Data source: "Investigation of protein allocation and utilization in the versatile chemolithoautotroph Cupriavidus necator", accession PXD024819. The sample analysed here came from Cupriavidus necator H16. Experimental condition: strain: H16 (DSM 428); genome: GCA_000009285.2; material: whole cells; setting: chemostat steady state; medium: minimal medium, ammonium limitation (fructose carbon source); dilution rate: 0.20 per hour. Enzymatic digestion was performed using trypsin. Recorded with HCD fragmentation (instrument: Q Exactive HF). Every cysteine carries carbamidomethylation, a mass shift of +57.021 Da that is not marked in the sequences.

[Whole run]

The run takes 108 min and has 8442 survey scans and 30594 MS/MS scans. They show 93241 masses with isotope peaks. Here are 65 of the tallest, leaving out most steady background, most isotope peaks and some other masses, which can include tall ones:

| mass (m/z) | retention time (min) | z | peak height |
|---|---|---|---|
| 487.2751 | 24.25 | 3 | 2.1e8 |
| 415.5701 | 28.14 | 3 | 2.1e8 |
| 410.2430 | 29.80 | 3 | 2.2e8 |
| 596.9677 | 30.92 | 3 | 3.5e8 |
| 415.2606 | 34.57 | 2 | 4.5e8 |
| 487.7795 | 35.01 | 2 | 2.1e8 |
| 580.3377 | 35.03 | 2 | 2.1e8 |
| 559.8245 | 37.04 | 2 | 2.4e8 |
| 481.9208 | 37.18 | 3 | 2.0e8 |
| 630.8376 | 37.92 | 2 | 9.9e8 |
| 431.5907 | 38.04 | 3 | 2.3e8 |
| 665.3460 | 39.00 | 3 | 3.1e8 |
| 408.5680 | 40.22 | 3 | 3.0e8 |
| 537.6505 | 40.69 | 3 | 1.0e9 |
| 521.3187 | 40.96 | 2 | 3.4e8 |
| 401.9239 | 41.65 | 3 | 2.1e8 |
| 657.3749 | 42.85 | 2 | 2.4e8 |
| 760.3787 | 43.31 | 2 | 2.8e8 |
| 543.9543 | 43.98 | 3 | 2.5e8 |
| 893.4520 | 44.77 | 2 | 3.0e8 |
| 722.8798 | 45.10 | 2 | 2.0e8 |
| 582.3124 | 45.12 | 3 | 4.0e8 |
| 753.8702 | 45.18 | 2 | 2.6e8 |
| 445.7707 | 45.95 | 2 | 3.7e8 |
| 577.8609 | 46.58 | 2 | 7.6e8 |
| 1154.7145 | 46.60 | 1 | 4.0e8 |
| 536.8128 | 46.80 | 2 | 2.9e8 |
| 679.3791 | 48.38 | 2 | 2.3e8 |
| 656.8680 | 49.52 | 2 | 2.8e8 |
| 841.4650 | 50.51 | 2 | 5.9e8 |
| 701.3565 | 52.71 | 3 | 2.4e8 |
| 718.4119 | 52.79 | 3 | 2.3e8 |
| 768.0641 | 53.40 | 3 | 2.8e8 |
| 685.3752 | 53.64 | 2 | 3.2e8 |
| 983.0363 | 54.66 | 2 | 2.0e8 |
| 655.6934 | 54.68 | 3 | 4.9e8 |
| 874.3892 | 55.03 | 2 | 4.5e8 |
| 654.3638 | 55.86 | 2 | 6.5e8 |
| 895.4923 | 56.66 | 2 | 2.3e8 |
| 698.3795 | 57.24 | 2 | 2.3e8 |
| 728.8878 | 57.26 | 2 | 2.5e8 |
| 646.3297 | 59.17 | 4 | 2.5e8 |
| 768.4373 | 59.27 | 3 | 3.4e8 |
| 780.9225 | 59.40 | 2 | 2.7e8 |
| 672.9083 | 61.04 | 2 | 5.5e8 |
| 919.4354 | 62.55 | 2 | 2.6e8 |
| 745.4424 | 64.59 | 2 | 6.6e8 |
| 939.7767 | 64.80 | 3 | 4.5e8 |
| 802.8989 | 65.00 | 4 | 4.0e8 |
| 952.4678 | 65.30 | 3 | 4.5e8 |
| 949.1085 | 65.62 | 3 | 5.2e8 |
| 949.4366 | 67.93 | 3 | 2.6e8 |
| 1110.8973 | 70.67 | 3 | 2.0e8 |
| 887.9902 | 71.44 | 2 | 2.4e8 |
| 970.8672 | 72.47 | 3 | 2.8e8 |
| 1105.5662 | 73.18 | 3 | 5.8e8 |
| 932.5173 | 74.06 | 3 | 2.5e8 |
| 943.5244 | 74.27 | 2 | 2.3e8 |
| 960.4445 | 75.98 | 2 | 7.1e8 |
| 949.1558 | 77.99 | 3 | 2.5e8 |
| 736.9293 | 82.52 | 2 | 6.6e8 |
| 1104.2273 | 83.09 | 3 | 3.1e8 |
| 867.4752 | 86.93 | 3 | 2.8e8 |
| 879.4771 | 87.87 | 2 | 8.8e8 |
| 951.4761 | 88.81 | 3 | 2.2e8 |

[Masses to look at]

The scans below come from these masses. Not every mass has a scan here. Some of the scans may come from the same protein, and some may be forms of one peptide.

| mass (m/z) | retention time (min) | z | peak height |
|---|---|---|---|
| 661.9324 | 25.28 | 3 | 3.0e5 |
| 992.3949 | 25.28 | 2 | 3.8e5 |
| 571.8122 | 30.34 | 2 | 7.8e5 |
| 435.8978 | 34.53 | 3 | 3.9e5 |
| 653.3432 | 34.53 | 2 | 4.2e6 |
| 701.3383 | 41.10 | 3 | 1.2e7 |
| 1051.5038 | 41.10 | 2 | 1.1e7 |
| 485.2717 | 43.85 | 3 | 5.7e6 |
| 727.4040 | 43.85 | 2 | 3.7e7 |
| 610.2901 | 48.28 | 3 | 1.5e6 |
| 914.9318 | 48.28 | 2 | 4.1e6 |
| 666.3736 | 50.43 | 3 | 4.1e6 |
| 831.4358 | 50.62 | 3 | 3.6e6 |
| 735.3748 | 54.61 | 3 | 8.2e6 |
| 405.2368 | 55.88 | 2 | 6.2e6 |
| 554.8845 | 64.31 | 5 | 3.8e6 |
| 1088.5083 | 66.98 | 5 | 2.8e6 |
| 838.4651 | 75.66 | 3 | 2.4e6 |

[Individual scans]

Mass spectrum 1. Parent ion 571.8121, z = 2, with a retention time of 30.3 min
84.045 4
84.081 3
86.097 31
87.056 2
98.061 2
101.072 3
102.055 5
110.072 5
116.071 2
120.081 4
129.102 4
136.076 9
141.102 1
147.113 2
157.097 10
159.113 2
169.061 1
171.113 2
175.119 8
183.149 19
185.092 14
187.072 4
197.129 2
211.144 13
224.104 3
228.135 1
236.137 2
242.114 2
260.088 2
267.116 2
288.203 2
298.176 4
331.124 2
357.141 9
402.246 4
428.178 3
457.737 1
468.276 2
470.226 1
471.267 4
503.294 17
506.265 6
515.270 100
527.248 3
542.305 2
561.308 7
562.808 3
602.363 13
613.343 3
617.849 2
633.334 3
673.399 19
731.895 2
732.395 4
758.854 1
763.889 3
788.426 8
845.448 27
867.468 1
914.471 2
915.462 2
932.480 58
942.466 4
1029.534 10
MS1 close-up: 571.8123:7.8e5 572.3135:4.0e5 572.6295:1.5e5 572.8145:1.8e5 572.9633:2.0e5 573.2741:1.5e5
Annotation: 175.119: y1+ +R | 288.203: y2+ +I | 402.246: y3+ +N | 503.294: y4+ +T | 602.363: y5+ +V | 673.399: y6+ +A | 788.426: y7+ +D | 845.448: y8+ +G | 932.480: y9+ +S | 1029.534: y10+ +P | 515.270: y10++ | 211.144: b2+ +LP | 298.176: b3+ +S | 470.226: b5+ +GD | 914.471: y9-H2O+ | 915.462: y9-NH3+ | 457.737: y9-H2O++ | 506.265: y10-H2O++ | 183.149: a2+ | 562.808: prec-H2O++ | 157.097: int. PS-CO | 171.113: int. AV | 185.092: int. PS | 187.072: int. DA | 224.104: int. PSG-H2O | 228.135: int. NI | 242.114: int. PSG | 260.088: int. SGD | 331.124: int. SGDA | 357.141: int. PSGD | 428.178: int. PSGDA | 527.248: int. PSGDAV | 86.097: L/I immonium | 87.056: N immonium
Top candidate: LPSGDAVTNIR
Certainty: 99%

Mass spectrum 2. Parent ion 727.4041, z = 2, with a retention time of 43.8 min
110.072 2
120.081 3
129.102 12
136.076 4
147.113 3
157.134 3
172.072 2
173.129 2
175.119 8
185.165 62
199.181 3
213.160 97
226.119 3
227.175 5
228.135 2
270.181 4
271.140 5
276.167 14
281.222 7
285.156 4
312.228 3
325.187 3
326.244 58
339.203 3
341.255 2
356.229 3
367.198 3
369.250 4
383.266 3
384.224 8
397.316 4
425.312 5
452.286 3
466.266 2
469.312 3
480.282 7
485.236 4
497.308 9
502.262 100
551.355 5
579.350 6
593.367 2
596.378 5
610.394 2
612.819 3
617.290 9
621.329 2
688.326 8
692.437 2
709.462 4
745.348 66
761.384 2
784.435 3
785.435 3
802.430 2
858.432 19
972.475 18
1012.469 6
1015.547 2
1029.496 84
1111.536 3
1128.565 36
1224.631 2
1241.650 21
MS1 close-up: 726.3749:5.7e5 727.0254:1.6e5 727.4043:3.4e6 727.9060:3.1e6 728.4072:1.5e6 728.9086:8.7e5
Annotation: 175.119: y1+ +R | 276.167: y2+ +T | 502.262: y4+ +PE | 617.290: y5+ +D | 688.326: y6+ +A | 745.348: y7+ +G | 858.432: y8+ +L | 972.475: y9+ +N | 1029.496: y10+ +G | 1128.565: y11+ +V | 1241.650: y12+ +L | 621.329: y12++ | 213.160: b2+ +VI | 326.244: b3+ +L | 425.312: b4+ +V | 596.378: b6+ +GN | 709.462: b7+ +L | 485.236: y4-NH3+ | 1012.469: y10-NH3+ | 1111.536: y11-NH3+ | 1224.631: y12-NH3+ | 612.819: y12-NH3++ | 579.350: b6-NH3+ | 692.437: b7-NH3+ | 185.165: a2+ | 397.316: a4+ | 172.072: int. GN | 199.181: int. IL-CO | 227.175: int. IL | 228.135: int. NL | 270.181: int. LVG | 271.140: int. VGN | 285.156: int. GNL | 383.266: int. ILVG | 384.224: int. LVGN
Top candidate: VILVGNLGADPETR
Certainty: 99%

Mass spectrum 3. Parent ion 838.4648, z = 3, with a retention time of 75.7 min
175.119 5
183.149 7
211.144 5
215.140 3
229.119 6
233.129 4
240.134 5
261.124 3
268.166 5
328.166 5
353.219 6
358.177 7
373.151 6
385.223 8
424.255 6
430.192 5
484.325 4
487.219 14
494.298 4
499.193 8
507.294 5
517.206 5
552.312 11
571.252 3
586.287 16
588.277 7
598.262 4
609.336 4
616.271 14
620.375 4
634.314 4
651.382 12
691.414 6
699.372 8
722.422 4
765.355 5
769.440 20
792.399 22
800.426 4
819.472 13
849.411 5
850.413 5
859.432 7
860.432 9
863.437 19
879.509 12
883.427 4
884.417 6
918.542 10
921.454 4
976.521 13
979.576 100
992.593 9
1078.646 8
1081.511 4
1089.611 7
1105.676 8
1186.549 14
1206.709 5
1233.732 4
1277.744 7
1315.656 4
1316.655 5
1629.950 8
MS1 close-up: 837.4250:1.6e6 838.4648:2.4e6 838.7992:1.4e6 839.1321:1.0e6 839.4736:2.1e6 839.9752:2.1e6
Annotation: 175.119: y1+ +R | 484.325: y4+ +PVL | 769.440: y7+ +PGM | 385.223: y7++ | 979.576: y9+ +PL | 1078.646: y10+ +V | 1206.709: y11+ +Q | 1277.744: y12+ +A | 1629.950: y16+ | 373.151: b3+ +DAW | 517.206: b5+ +SG | 616.271: b6+ +V | 883.427: b9+ +PAV | 499.193: b5-H2O+ | 598.262: b6-H2O+ | 588.277: a6+ | 240.134: int. PAA | 268.166: int. VPA | 353.219: int. PAAL | 424.255: int. PAALA | 507.294: int. PAVPAA | 552.312: int. PAALAQ
Top candidate: DAWSGVPAVPAALAQVPLPGMPVLR selected as M+1
Certainty: 90%

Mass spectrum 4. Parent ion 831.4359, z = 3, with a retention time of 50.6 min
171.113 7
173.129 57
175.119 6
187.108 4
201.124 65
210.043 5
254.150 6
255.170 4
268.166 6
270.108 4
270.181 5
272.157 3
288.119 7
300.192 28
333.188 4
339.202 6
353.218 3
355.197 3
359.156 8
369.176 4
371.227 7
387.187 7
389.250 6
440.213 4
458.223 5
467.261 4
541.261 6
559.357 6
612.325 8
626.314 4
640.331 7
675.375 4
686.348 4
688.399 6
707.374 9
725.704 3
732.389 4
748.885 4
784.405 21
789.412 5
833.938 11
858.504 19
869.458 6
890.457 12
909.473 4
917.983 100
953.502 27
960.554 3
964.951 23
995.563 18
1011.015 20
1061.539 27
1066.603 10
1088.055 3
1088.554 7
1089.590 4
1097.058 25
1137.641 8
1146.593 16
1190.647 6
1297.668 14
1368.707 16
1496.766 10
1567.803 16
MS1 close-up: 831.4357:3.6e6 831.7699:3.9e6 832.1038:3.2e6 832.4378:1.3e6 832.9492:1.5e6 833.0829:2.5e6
Annotation: 175.119: y1+ +R | 389.250: y3+ +LT | 559.357: y5+ +AV | 688.399: y6+ +E | 858.504: y8+ +GI | 995.563: y9+ +H | 1066.603: y10+ +A | 1137.641: y11+ +A | 1297.668: y12+ +C | 1368.707: y13+ +A | 1496.766: y14+ +Q | 748.885: y14++ | 1567.803: y15+ +A | 784.405: y15++ | 833.938: y16++ +V | 869.458: y17++ +A | 917.983: y18++ +P | 953.502: y19++ +A | 1011.015: y20++ +D | 1061.539: y21++ +T | 1097.058: y22++ +A | 1146.593: y23++ +V | 201.124: b2+ +TV | 300.192: b3+ +V | 371.227: b4+ +A | 909.473: y18-NH3++ | 1088.055: y22-H2O++ | 1088.554: y22-NH3++ | 353.218: b4-H2O+ | 640.331: b7-H2O+ | 173.129: a2+ | 171.113: int. VA | 268.166: int. PAV | 270.108: int. ATD-H2O | 270.181: int. VVA | 288.119: int. ATD | 339.202: int. APAV | 359.156: int. ATDA | 387.187: int. VATD | 467.261: int. PAVAQ
Top candidate: TVVATDAPAVAQACAAHGIEAVLTR
Certainty: 99%

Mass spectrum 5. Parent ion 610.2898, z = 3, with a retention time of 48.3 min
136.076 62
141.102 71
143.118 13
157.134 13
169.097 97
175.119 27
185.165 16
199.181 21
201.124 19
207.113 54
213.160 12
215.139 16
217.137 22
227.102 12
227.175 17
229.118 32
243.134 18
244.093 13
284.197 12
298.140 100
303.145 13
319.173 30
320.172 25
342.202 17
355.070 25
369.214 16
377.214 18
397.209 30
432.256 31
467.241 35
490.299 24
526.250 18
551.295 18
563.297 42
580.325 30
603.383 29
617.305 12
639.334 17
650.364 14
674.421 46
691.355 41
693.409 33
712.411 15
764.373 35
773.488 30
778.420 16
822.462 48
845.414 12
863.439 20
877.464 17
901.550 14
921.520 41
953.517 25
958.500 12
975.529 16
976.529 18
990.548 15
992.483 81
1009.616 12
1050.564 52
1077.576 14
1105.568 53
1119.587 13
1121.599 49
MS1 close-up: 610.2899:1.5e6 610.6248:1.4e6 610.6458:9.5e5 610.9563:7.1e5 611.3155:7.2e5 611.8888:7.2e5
Annotation: 175.119: y1+ +R | 319.173: y3+ +GS | 432.256: y4+ +L | 563.297: y5+ +M | 691.355: y6+ +Q | 136.076: Y immonium
Top candidate: YSTEIVADQMQMLGSR
Certainty: 90%

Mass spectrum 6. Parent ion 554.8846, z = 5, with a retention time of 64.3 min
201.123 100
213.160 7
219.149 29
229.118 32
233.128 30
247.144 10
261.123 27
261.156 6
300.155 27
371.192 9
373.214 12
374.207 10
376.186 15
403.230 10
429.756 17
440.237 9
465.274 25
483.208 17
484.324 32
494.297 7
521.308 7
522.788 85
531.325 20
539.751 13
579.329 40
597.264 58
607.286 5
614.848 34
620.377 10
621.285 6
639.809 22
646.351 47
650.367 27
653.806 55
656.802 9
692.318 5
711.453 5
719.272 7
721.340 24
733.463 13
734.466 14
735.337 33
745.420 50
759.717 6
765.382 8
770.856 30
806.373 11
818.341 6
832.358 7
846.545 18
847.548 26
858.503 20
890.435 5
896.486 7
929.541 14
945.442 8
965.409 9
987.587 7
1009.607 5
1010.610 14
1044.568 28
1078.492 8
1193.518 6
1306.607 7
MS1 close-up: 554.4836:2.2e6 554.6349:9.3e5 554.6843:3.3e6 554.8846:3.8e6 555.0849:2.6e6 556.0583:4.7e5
Annotation: no ion series assigned
Top candidate: no reliable match

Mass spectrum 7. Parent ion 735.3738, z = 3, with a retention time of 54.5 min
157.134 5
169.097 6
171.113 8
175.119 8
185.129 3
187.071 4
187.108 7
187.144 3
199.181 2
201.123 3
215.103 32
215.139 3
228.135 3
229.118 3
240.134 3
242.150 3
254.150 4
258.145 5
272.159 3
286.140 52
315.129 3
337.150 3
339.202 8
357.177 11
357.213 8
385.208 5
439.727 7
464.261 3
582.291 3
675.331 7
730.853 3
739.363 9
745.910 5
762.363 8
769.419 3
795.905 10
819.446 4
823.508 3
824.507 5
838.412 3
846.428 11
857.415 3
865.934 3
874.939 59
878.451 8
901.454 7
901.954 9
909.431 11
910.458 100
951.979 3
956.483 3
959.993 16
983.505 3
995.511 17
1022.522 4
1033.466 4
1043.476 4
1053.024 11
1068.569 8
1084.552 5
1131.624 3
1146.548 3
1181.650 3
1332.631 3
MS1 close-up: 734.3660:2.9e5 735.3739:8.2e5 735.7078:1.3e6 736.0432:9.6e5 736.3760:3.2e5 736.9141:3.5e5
Annotation: 175.119: y1+ +R | 464.261: y4+ +FAA | 878.451: y7+ +ERE | 439.727: y7++ | 582.291: y10++ +LGD | 675.331: y11++ +W | 739.363: y12++ +Q | 795.905: y13++ +L | 846.428: y14++ +T | 874.939: y15++ +G | 910.458: y16++ +A | 959.993: y17++ +V | 995.511: y18++ +A | 1053.024: y19++ +D | 215.103: b2+ +VD | 286.140: b3+ +A | 385.208: b4+ +V | 1033.466: y9-NH3+ | 1146.548: y10-NH3+ | 1332.631: y11-NH3+ | 730.853: y12-NH3++ | 865.934: y15-H2O++ | 901.454: y16-H2O++ | 187.108: a2+ | 258.145: a3+ | 357.213: a4+ | 171.113: int. AV | 187.071: int. DA | 187.144: int. TL-CO | 215.139: int. TL | 228.135: int. VAG | 242.150: int. LQ | 254.150: int. GTL-H2O | 272.159: int. GTL | 357.177: int. DAVA | 901.954: y16-H2O++ 13C
Top candidate: VDAVAGTLQWLGDEREFAAR
Certainty: 99%

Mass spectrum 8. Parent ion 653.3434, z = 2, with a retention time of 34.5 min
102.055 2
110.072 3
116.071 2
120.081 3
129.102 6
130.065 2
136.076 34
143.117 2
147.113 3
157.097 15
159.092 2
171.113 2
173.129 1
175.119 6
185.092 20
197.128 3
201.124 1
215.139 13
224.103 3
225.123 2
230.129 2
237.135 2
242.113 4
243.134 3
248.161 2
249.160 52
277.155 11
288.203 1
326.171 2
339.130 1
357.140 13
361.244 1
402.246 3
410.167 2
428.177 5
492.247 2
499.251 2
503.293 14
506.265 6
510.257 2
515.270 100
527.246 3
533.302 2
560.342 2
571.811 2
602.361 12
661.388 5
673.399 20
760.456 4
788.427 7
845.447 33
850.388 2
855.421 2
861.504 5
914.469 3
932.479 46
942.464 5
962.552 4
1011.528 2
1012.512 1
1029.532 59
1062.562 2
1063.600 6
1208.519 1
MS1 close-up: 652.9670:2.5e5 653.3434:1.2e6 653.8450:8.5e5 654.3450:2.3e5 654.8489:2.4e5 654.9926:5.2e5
Relative to scan 1, this peptide measures about 163.06 Da heavier. Recurring here: scan 1's y4+, y5+, y6+, y7+, y8+, y9+, y10+ and y10++.
Annotation: 175.119: y1+ +R | 288.203: y2+ +I | 402.246: y3+ +N | 503.293: y4+ +T | 602.361: y5+ +V | 673.399: y6+ +A | 788.427: y7+ +D | 845.447: y8+ +G | 932.479: y9+ +S | 1029.532: y10+ +P | 515.270: y10++ | 571.811: y11++ +L | 277.155: b2+ +YL | 914.469: y9-H2O+ | 1011.528: y10-H2O+ | 1012.512: y10-NH3+ | 506.265: y10-H2O++ | 249.160: a2+ | 143.117: int. AV-CO | 157.097: int. PS-CO | 171.113: int. AV | 173.129: int. VT-CO | 185.092: int. PS | 201.124: int. VT | 224.103: int. PSG-H2O | 242.113: int. PSG | 357.140: int. PSGD | 428.177: int. PSGDA | 527.246: int. PSGDAV | 136.076: Y immonium
Top candidate: YLPSGDAVTNIR
Certainty: 99%

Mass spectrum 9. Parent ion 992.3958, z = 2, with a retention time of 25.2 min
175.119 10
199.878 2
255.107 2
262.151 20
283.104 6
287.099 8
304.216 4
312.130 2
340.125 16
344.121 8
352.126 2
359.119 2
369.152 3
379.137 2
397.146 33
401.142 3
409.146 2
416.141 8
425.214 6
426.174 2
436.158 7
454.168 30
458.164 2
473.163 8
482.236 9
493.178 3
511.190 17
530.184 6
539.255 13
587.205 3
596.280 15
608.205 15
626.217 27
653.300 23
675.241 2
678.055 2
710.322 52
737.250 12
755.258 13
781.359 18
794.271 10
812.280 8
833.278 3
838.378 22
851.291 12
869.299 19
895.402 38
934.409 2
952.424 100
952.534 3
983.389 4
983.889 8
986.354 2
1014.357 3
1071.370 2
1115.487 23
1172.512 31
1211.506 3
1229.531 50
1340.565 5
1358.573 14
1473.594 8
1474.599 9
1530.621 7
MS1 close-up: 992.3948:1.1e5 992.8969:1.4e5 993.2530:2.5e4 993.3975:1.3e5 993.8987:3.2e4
Annotation: 175.119: y1+ +R | 262.151: y2+ +S | 425.214: y3+ +Y | 482.236: y4+ +G | 539.255: y5+ +G | 596.280: y6+ +G | 653.300: y7+ +G | 710.322: y8+ +G | 781.359: y9+ +A | 838.378: y10+ +G | 895.402: y11+ +G | 952.424: y12+ +G | 1115.487: y13+ +Y | 1172.512: y14+ +G | 1229.531: y15+ +G | 1358.573: y16+ +E | 1473.594: y17+ +D | 1530.621: y18+ +G | 283.104: b4+ | 340.125: b5+ +G | 397.146: b6+ +G | 454.168: b7+ +G | 511.190: b8+ +G | 626.217: b9+ +D | 755.258: b10+ +E | 812.280: b11+ +G | 869.299: b12+ +G | 934.409: y12-H2O+ | 1340.565: y16-H2O+ | 379.137: b6-H2O+ | 436.158: b7-H2O+ | 493.178: b8-H2O+ | 608.205: b9-H2O+ | 737.250: b10-H2O+ | 794.271: b11-H2O+ | 851.291: b12-H2O+ | 1014.357: b13-H2O+ | 1071.370: b14-H2O+ | 255.107: a4+ | 312.130: a5+ | 369.152: a6+ | 426.174: a7+ | 983.389: prec-H2O++ | 983.889: prec-NH3++ | 287.099: int. GGGD | 359.119: int. GGDE | 1474.599: y17+ 13C
Top candidate: (-17.03)-QGGGGGGGDEGGYGGGAGGGGGYSR
Certainty: 99%

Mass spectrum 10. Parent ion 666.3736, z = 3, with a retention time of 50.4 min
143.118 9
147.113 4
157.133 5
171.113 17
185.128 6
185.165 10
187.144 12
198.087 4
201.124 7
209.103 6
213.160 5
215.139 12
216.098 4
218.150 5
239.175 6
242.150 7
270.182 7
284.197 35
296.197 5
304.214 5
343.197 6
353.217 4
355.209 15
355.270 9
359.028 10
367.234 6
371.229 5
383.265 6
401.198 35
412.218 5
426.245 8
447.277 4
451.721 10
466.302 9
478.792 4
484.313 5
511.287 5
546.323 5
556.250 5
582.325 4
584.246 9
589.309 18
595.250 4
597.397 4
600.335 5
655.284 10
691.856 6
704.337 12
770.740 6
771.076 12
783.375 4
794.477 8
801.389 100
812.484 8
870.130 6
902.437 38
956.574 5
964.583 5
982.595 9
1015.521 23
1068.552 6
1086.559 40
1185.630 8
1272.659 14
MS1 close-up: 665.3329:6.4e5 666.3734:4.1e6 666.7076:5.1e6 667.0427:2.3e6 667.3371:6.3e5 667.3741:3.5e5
Annotation: 147.113: y1+ +K | 218.150: y2+ +A | 355.209: y3+ +H | 426.245: y4+ +A | 589.309: y5+ +Y | 704.337: y6+ +D | 801.389: y7+ +P | 401.198: y7++ | 902.437: y8+ +T | 451.721: y8++ | 1015.521: y9+ +L | 1086.559: y10+ +A | 1185.630: y11+ +V | 1272.659: y12+ +S | 171.113: b2+ +LG | 284.197: b3+ +L | 383.265: b4+ +V | 484.313: b5+ +T | 597.397: b6+ +L | 812.484: b8+ +QS | 982.595: b10+ +VA | 201.124: y2-NH3+ | 783.375: y7-H2O+ | 1068.552: y10-H2O+ | 691.856: y13-H2O++ | 466.302: b5-H2O+ | 794.477: b8-H2O+ | 964.583: b10-H2O+ | 143.118: a2+ | 355.270: a4+ | 157.133: int. AL-CO | 185.128: int. AL | 185.165: int. LV-CO | 187.144: int. TL-CO | 198.087: int. QS-H2O | 209.103: int. AH | 213.160: int. LV | 215.139: int. TL | 216.098: int. QS | 242.150: int. LQ | 270.182: int. GLV | 343.197: int. TLQ | 371.229: int. GLVT | 584.246: int. PDYAH | 655.284: int. PDYAHA
Top candidate: LGLVTLQSVALTPDYAHAK
Certainty: 99%

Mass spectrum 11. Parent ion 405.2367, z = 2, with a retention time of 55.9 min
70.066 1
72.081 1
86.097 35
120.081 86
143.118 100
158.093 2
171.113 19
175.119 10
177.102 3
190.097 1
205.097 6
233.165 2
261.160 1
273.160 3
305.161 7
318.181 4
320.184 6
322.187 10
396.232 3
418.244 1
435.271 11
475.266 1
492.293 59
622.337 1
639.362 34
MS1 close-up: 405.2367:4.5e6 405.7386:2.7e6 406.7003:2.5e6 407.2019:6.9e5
Annotation: 175.119: y1+ +R | 322.187: y2+ +F | 435.271: y3+ +L | 492.293: y4+ +G | 639.362: y5+ +F | 320.184: y5++ | 171.113: b2+ +GL | 318.181: b3+ +F | 158.093: y1-NH3+ | 305.161: y2-NH3+ | 418.244: y3-NH3+ | 475.266: y4-NH3+ | 622.337: y5-NH3+ | 143.118: a2+ | 396.232: prec-H2O++ | 177.102: int. FG-CO | 205.097: int. FG | 233.165: int. LF-CO | 261.160: int. LF | 86.097: L/I immonium | 120.081: F immonium
Top candidate: GLFGLFR
Certainty: 99%

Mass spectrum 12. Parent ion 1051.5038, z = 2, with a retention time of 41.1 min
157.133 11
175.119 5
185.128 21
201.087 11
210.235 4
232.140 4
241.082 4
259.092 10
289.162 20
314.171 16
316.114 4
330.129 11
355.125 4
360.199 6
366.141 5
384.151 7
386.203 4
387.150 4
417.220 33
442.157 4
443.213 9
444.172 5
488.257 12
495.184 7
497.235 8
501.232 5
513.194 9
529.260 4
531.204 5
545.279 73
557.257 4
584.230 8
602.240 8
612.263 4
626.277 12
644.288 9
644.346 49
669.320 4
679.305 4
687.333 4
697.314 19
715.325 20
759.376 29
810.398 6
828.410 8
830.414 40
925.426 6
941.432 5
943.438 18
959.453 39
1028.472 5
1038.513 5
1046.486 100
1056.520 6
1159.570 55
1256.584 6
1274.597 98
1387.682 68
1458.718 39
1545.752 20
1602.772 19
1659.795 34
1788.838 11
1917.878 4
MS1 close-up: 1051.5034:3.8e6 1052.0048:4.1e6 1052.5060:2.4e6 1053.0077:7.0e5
Annotation: 175.119: y1+ +R | 232.140: y2+ +G | 289.162: y3+ +G | 360.199: y4+ +A | 417.220: y5+ +G | 488.257: y6+ +A | 545.279: y7+ +G | 644.346: y8+ +V | 759.376: y9+ +D | 830.414: y10+ +A | 959.453: y11+ +E | 1046.486: y12+ +S | 1159.570: y13+ +L | 1274.597: y14+ +D | 1387.682: y15+ +L | 1458.718: y16+ +A | 1545.752: y17+ +S | 1602.772: y18+ +G | 1659.795: y19+ +G | 1788.838: y20+ +E | 1917.878: y21+ +E | 185.128: b2+ +IA | 314.171: b3+ +E | 443.213: b4+ +E | 557.257: b6+ +GG | 644.288: b7+ +S | 715.325: b8+ +A | 828.410: b9+ +L | 943.438: b10+ +D | 1056.520: b11+ +L | 1028.472: y12-H2O+ | 1256.584: y14-H2O+ | 626.277: b7-H2O+ | 697.314: b8-H2O+ | 810.398: b9-H2O+ | 925.426: b10-H2O+ | 1038.513: b11-H2O+ | 157.133: a2+ | 529.260: a6+ | 687.333: a8+ | 201.087: int. AE | 241.082: int. EE-H2O | 259.092: int. EE | 316.114: int. EEG | 330.129: int. AEE | 387.150: int. AEEG
Top candidate: IAEEGGSALDLSEADVGAGAGGR
Certainty: 99%

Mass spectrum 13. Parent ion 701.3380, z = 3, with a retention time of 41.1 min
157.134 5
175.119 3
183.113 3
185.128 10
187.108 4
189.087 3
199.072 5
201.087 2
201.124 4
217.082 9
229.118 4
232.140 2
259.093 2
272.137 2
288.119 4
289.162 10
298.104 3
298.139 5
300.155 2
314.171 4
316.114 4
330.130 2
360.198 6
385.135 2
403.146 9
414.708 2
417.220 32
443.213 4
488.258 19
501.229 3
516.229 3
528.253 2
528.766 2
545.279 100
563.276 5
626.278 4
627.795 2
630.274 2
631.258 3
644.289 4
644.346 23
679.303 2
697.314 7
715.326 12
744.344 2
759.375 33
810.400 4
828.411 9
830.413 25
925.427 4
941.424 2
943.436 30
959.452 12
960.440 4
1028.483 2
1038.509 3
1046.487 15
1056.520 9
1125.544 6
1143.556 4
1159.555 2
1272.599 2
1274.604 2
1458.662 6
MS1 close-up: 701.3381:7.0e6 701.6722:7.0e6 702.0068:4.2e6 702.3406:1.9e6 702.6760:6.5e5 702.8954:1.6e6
Same neutral mass as scan 12, at another charge and at about the same time. Recurring here: that scan's y6+, y7+, y8+, y9+, y10+, y11+, y12+ and y14+.
Annotation: 175.119: y1+ +R | 232.140: y2+ +G | 289.162: y3+ +G | 360.198: y4+ +A | 417.220: y5+ +G | 488.258: y6+ +A | 545.279: y7+ +G | 644.346: y8+ +V | 759.375: y9+ +D | 830.413: y10+ +A | 959.452: y11+ +E | 1046.487: y12+ +S | 1274.604: y14+ +DL | 185.128: b2+ +IA | 314.171: b3+ +E | 443.213: b4+ +E | 644.289: b7+ +GGS | 715.326: b8+ +A | 828.411: b9+ +L | 943.436: b10+ +D | 1056.520: b11+ +L | 1143.556: b12+ +S | 1272.599: b13+ +E | 1458.662: b15+ +AD | 272.137: y3-NH3+ | 528.253: y7-NH3+ | 1028.483: y12-H2O+ | 626.278: b7-H2O+ | 697.314: b8-H2O+ | 810.400: b9-H2O+ | 925.427: b10-H2O+ | 1038.509: b11-H2O+ | 1125.544: b12-H2O+ | 157.134: a2+ | 183.113: int. LS-H2O | 189.087: int. SE-CO | 199.072: int. SE-H2O | 201.087: int. AE | 201.124: int. LS | 217.082: int. SE | 229.118: int. LD | 259.093: int. EE | 288.119: int. SEA | 298.104: int. EEG-H2O | 300.155: int. ALD | 316.114: int. EEG | 330.130: int. AEE | 403.146: int. SEAD
Top candidate: IAEEGGSALDLSEADVGAGAGGR
Certainty: 99%

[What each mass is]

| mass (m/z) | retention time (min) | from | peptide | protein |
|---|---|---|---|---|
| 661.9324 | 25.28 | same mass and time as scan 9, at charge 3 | (-17.03)-QGGGGGGGDEGGYGGGAGGGGGYSR | ssb |
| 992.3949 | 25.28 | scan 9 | (-17.03)-QGGGGGGGDEGGYGGGAGGGGGYSR | ssb |
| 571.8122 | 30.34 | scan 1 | LPSGDAVTNIR | ssb |
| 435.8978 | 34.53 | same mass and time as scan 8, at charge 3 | YLPSGDAVTNIR | ssb |
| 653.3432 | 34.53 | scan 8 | YLPSGDAVTNIR | ssb |
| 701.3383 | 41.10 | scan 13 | IAEEGGSALDLSEADVGAGAGGR | edd1 |
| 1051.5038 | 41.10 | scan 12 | IAEEGGSALDLSEADVGAGAGGR | edd1 |
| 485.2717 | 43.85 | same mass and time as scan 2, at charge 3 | VILVGNLGADPETR | ssb |
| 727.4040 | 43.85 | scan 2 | VILVGNLGADPETR | ssb |
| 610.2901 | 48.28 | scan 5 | YSTEIVADQMQMLGSR | ssb |
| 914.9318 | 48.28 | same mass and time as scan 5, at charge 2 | YSTEIVADQMQMLGSR | ssb |
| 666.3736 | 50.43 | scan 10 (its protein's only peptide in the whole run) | LGLVTLQSVALTPDYAHAK | rbfA (rests on one peptide) |
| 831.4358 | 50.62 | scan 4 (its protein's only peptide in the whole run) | TVVATDAPAVAQACAAHGIEAVLTR | kdsB (rests on one peptide) |
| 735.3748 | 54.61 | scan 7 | VDAVAGTLQWLGDEREFAAR | edd1 |
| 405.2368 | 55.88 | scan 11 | GLFGLFR | edd1 |
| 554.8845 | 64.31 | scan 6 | unknown | - |
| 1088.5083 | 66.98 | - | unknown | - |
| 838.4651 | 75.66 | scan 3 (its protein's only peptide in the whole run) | DAWSGVPAVPAALAQVPLPGMPVLR selected as M+1 | kdsB (rests on one peptide) |

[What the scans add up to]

- Scans 1, 2, 5, 8 and 9: 5 peptides of Single-stranded DNA-binding protein (ssb, A0A367PKY3). These scans cover residues 7-32 and 96-136 of its 185 residues.
- Scans 3 and 4: 2 peptides of 3-deoxy-manno-octulosonate cytidylyltransferase (kdsB, Q0KE19). These scans cover residues 48-72 and 169-193 of its 269 residues.
- Scans 7, 11, 12 and 13: 3 peptides of Phosphogluconate dehydratase (edd1, Q0KCF2). These scans cover residues 550-569, 587-593 and 598-620 of its 631 residues.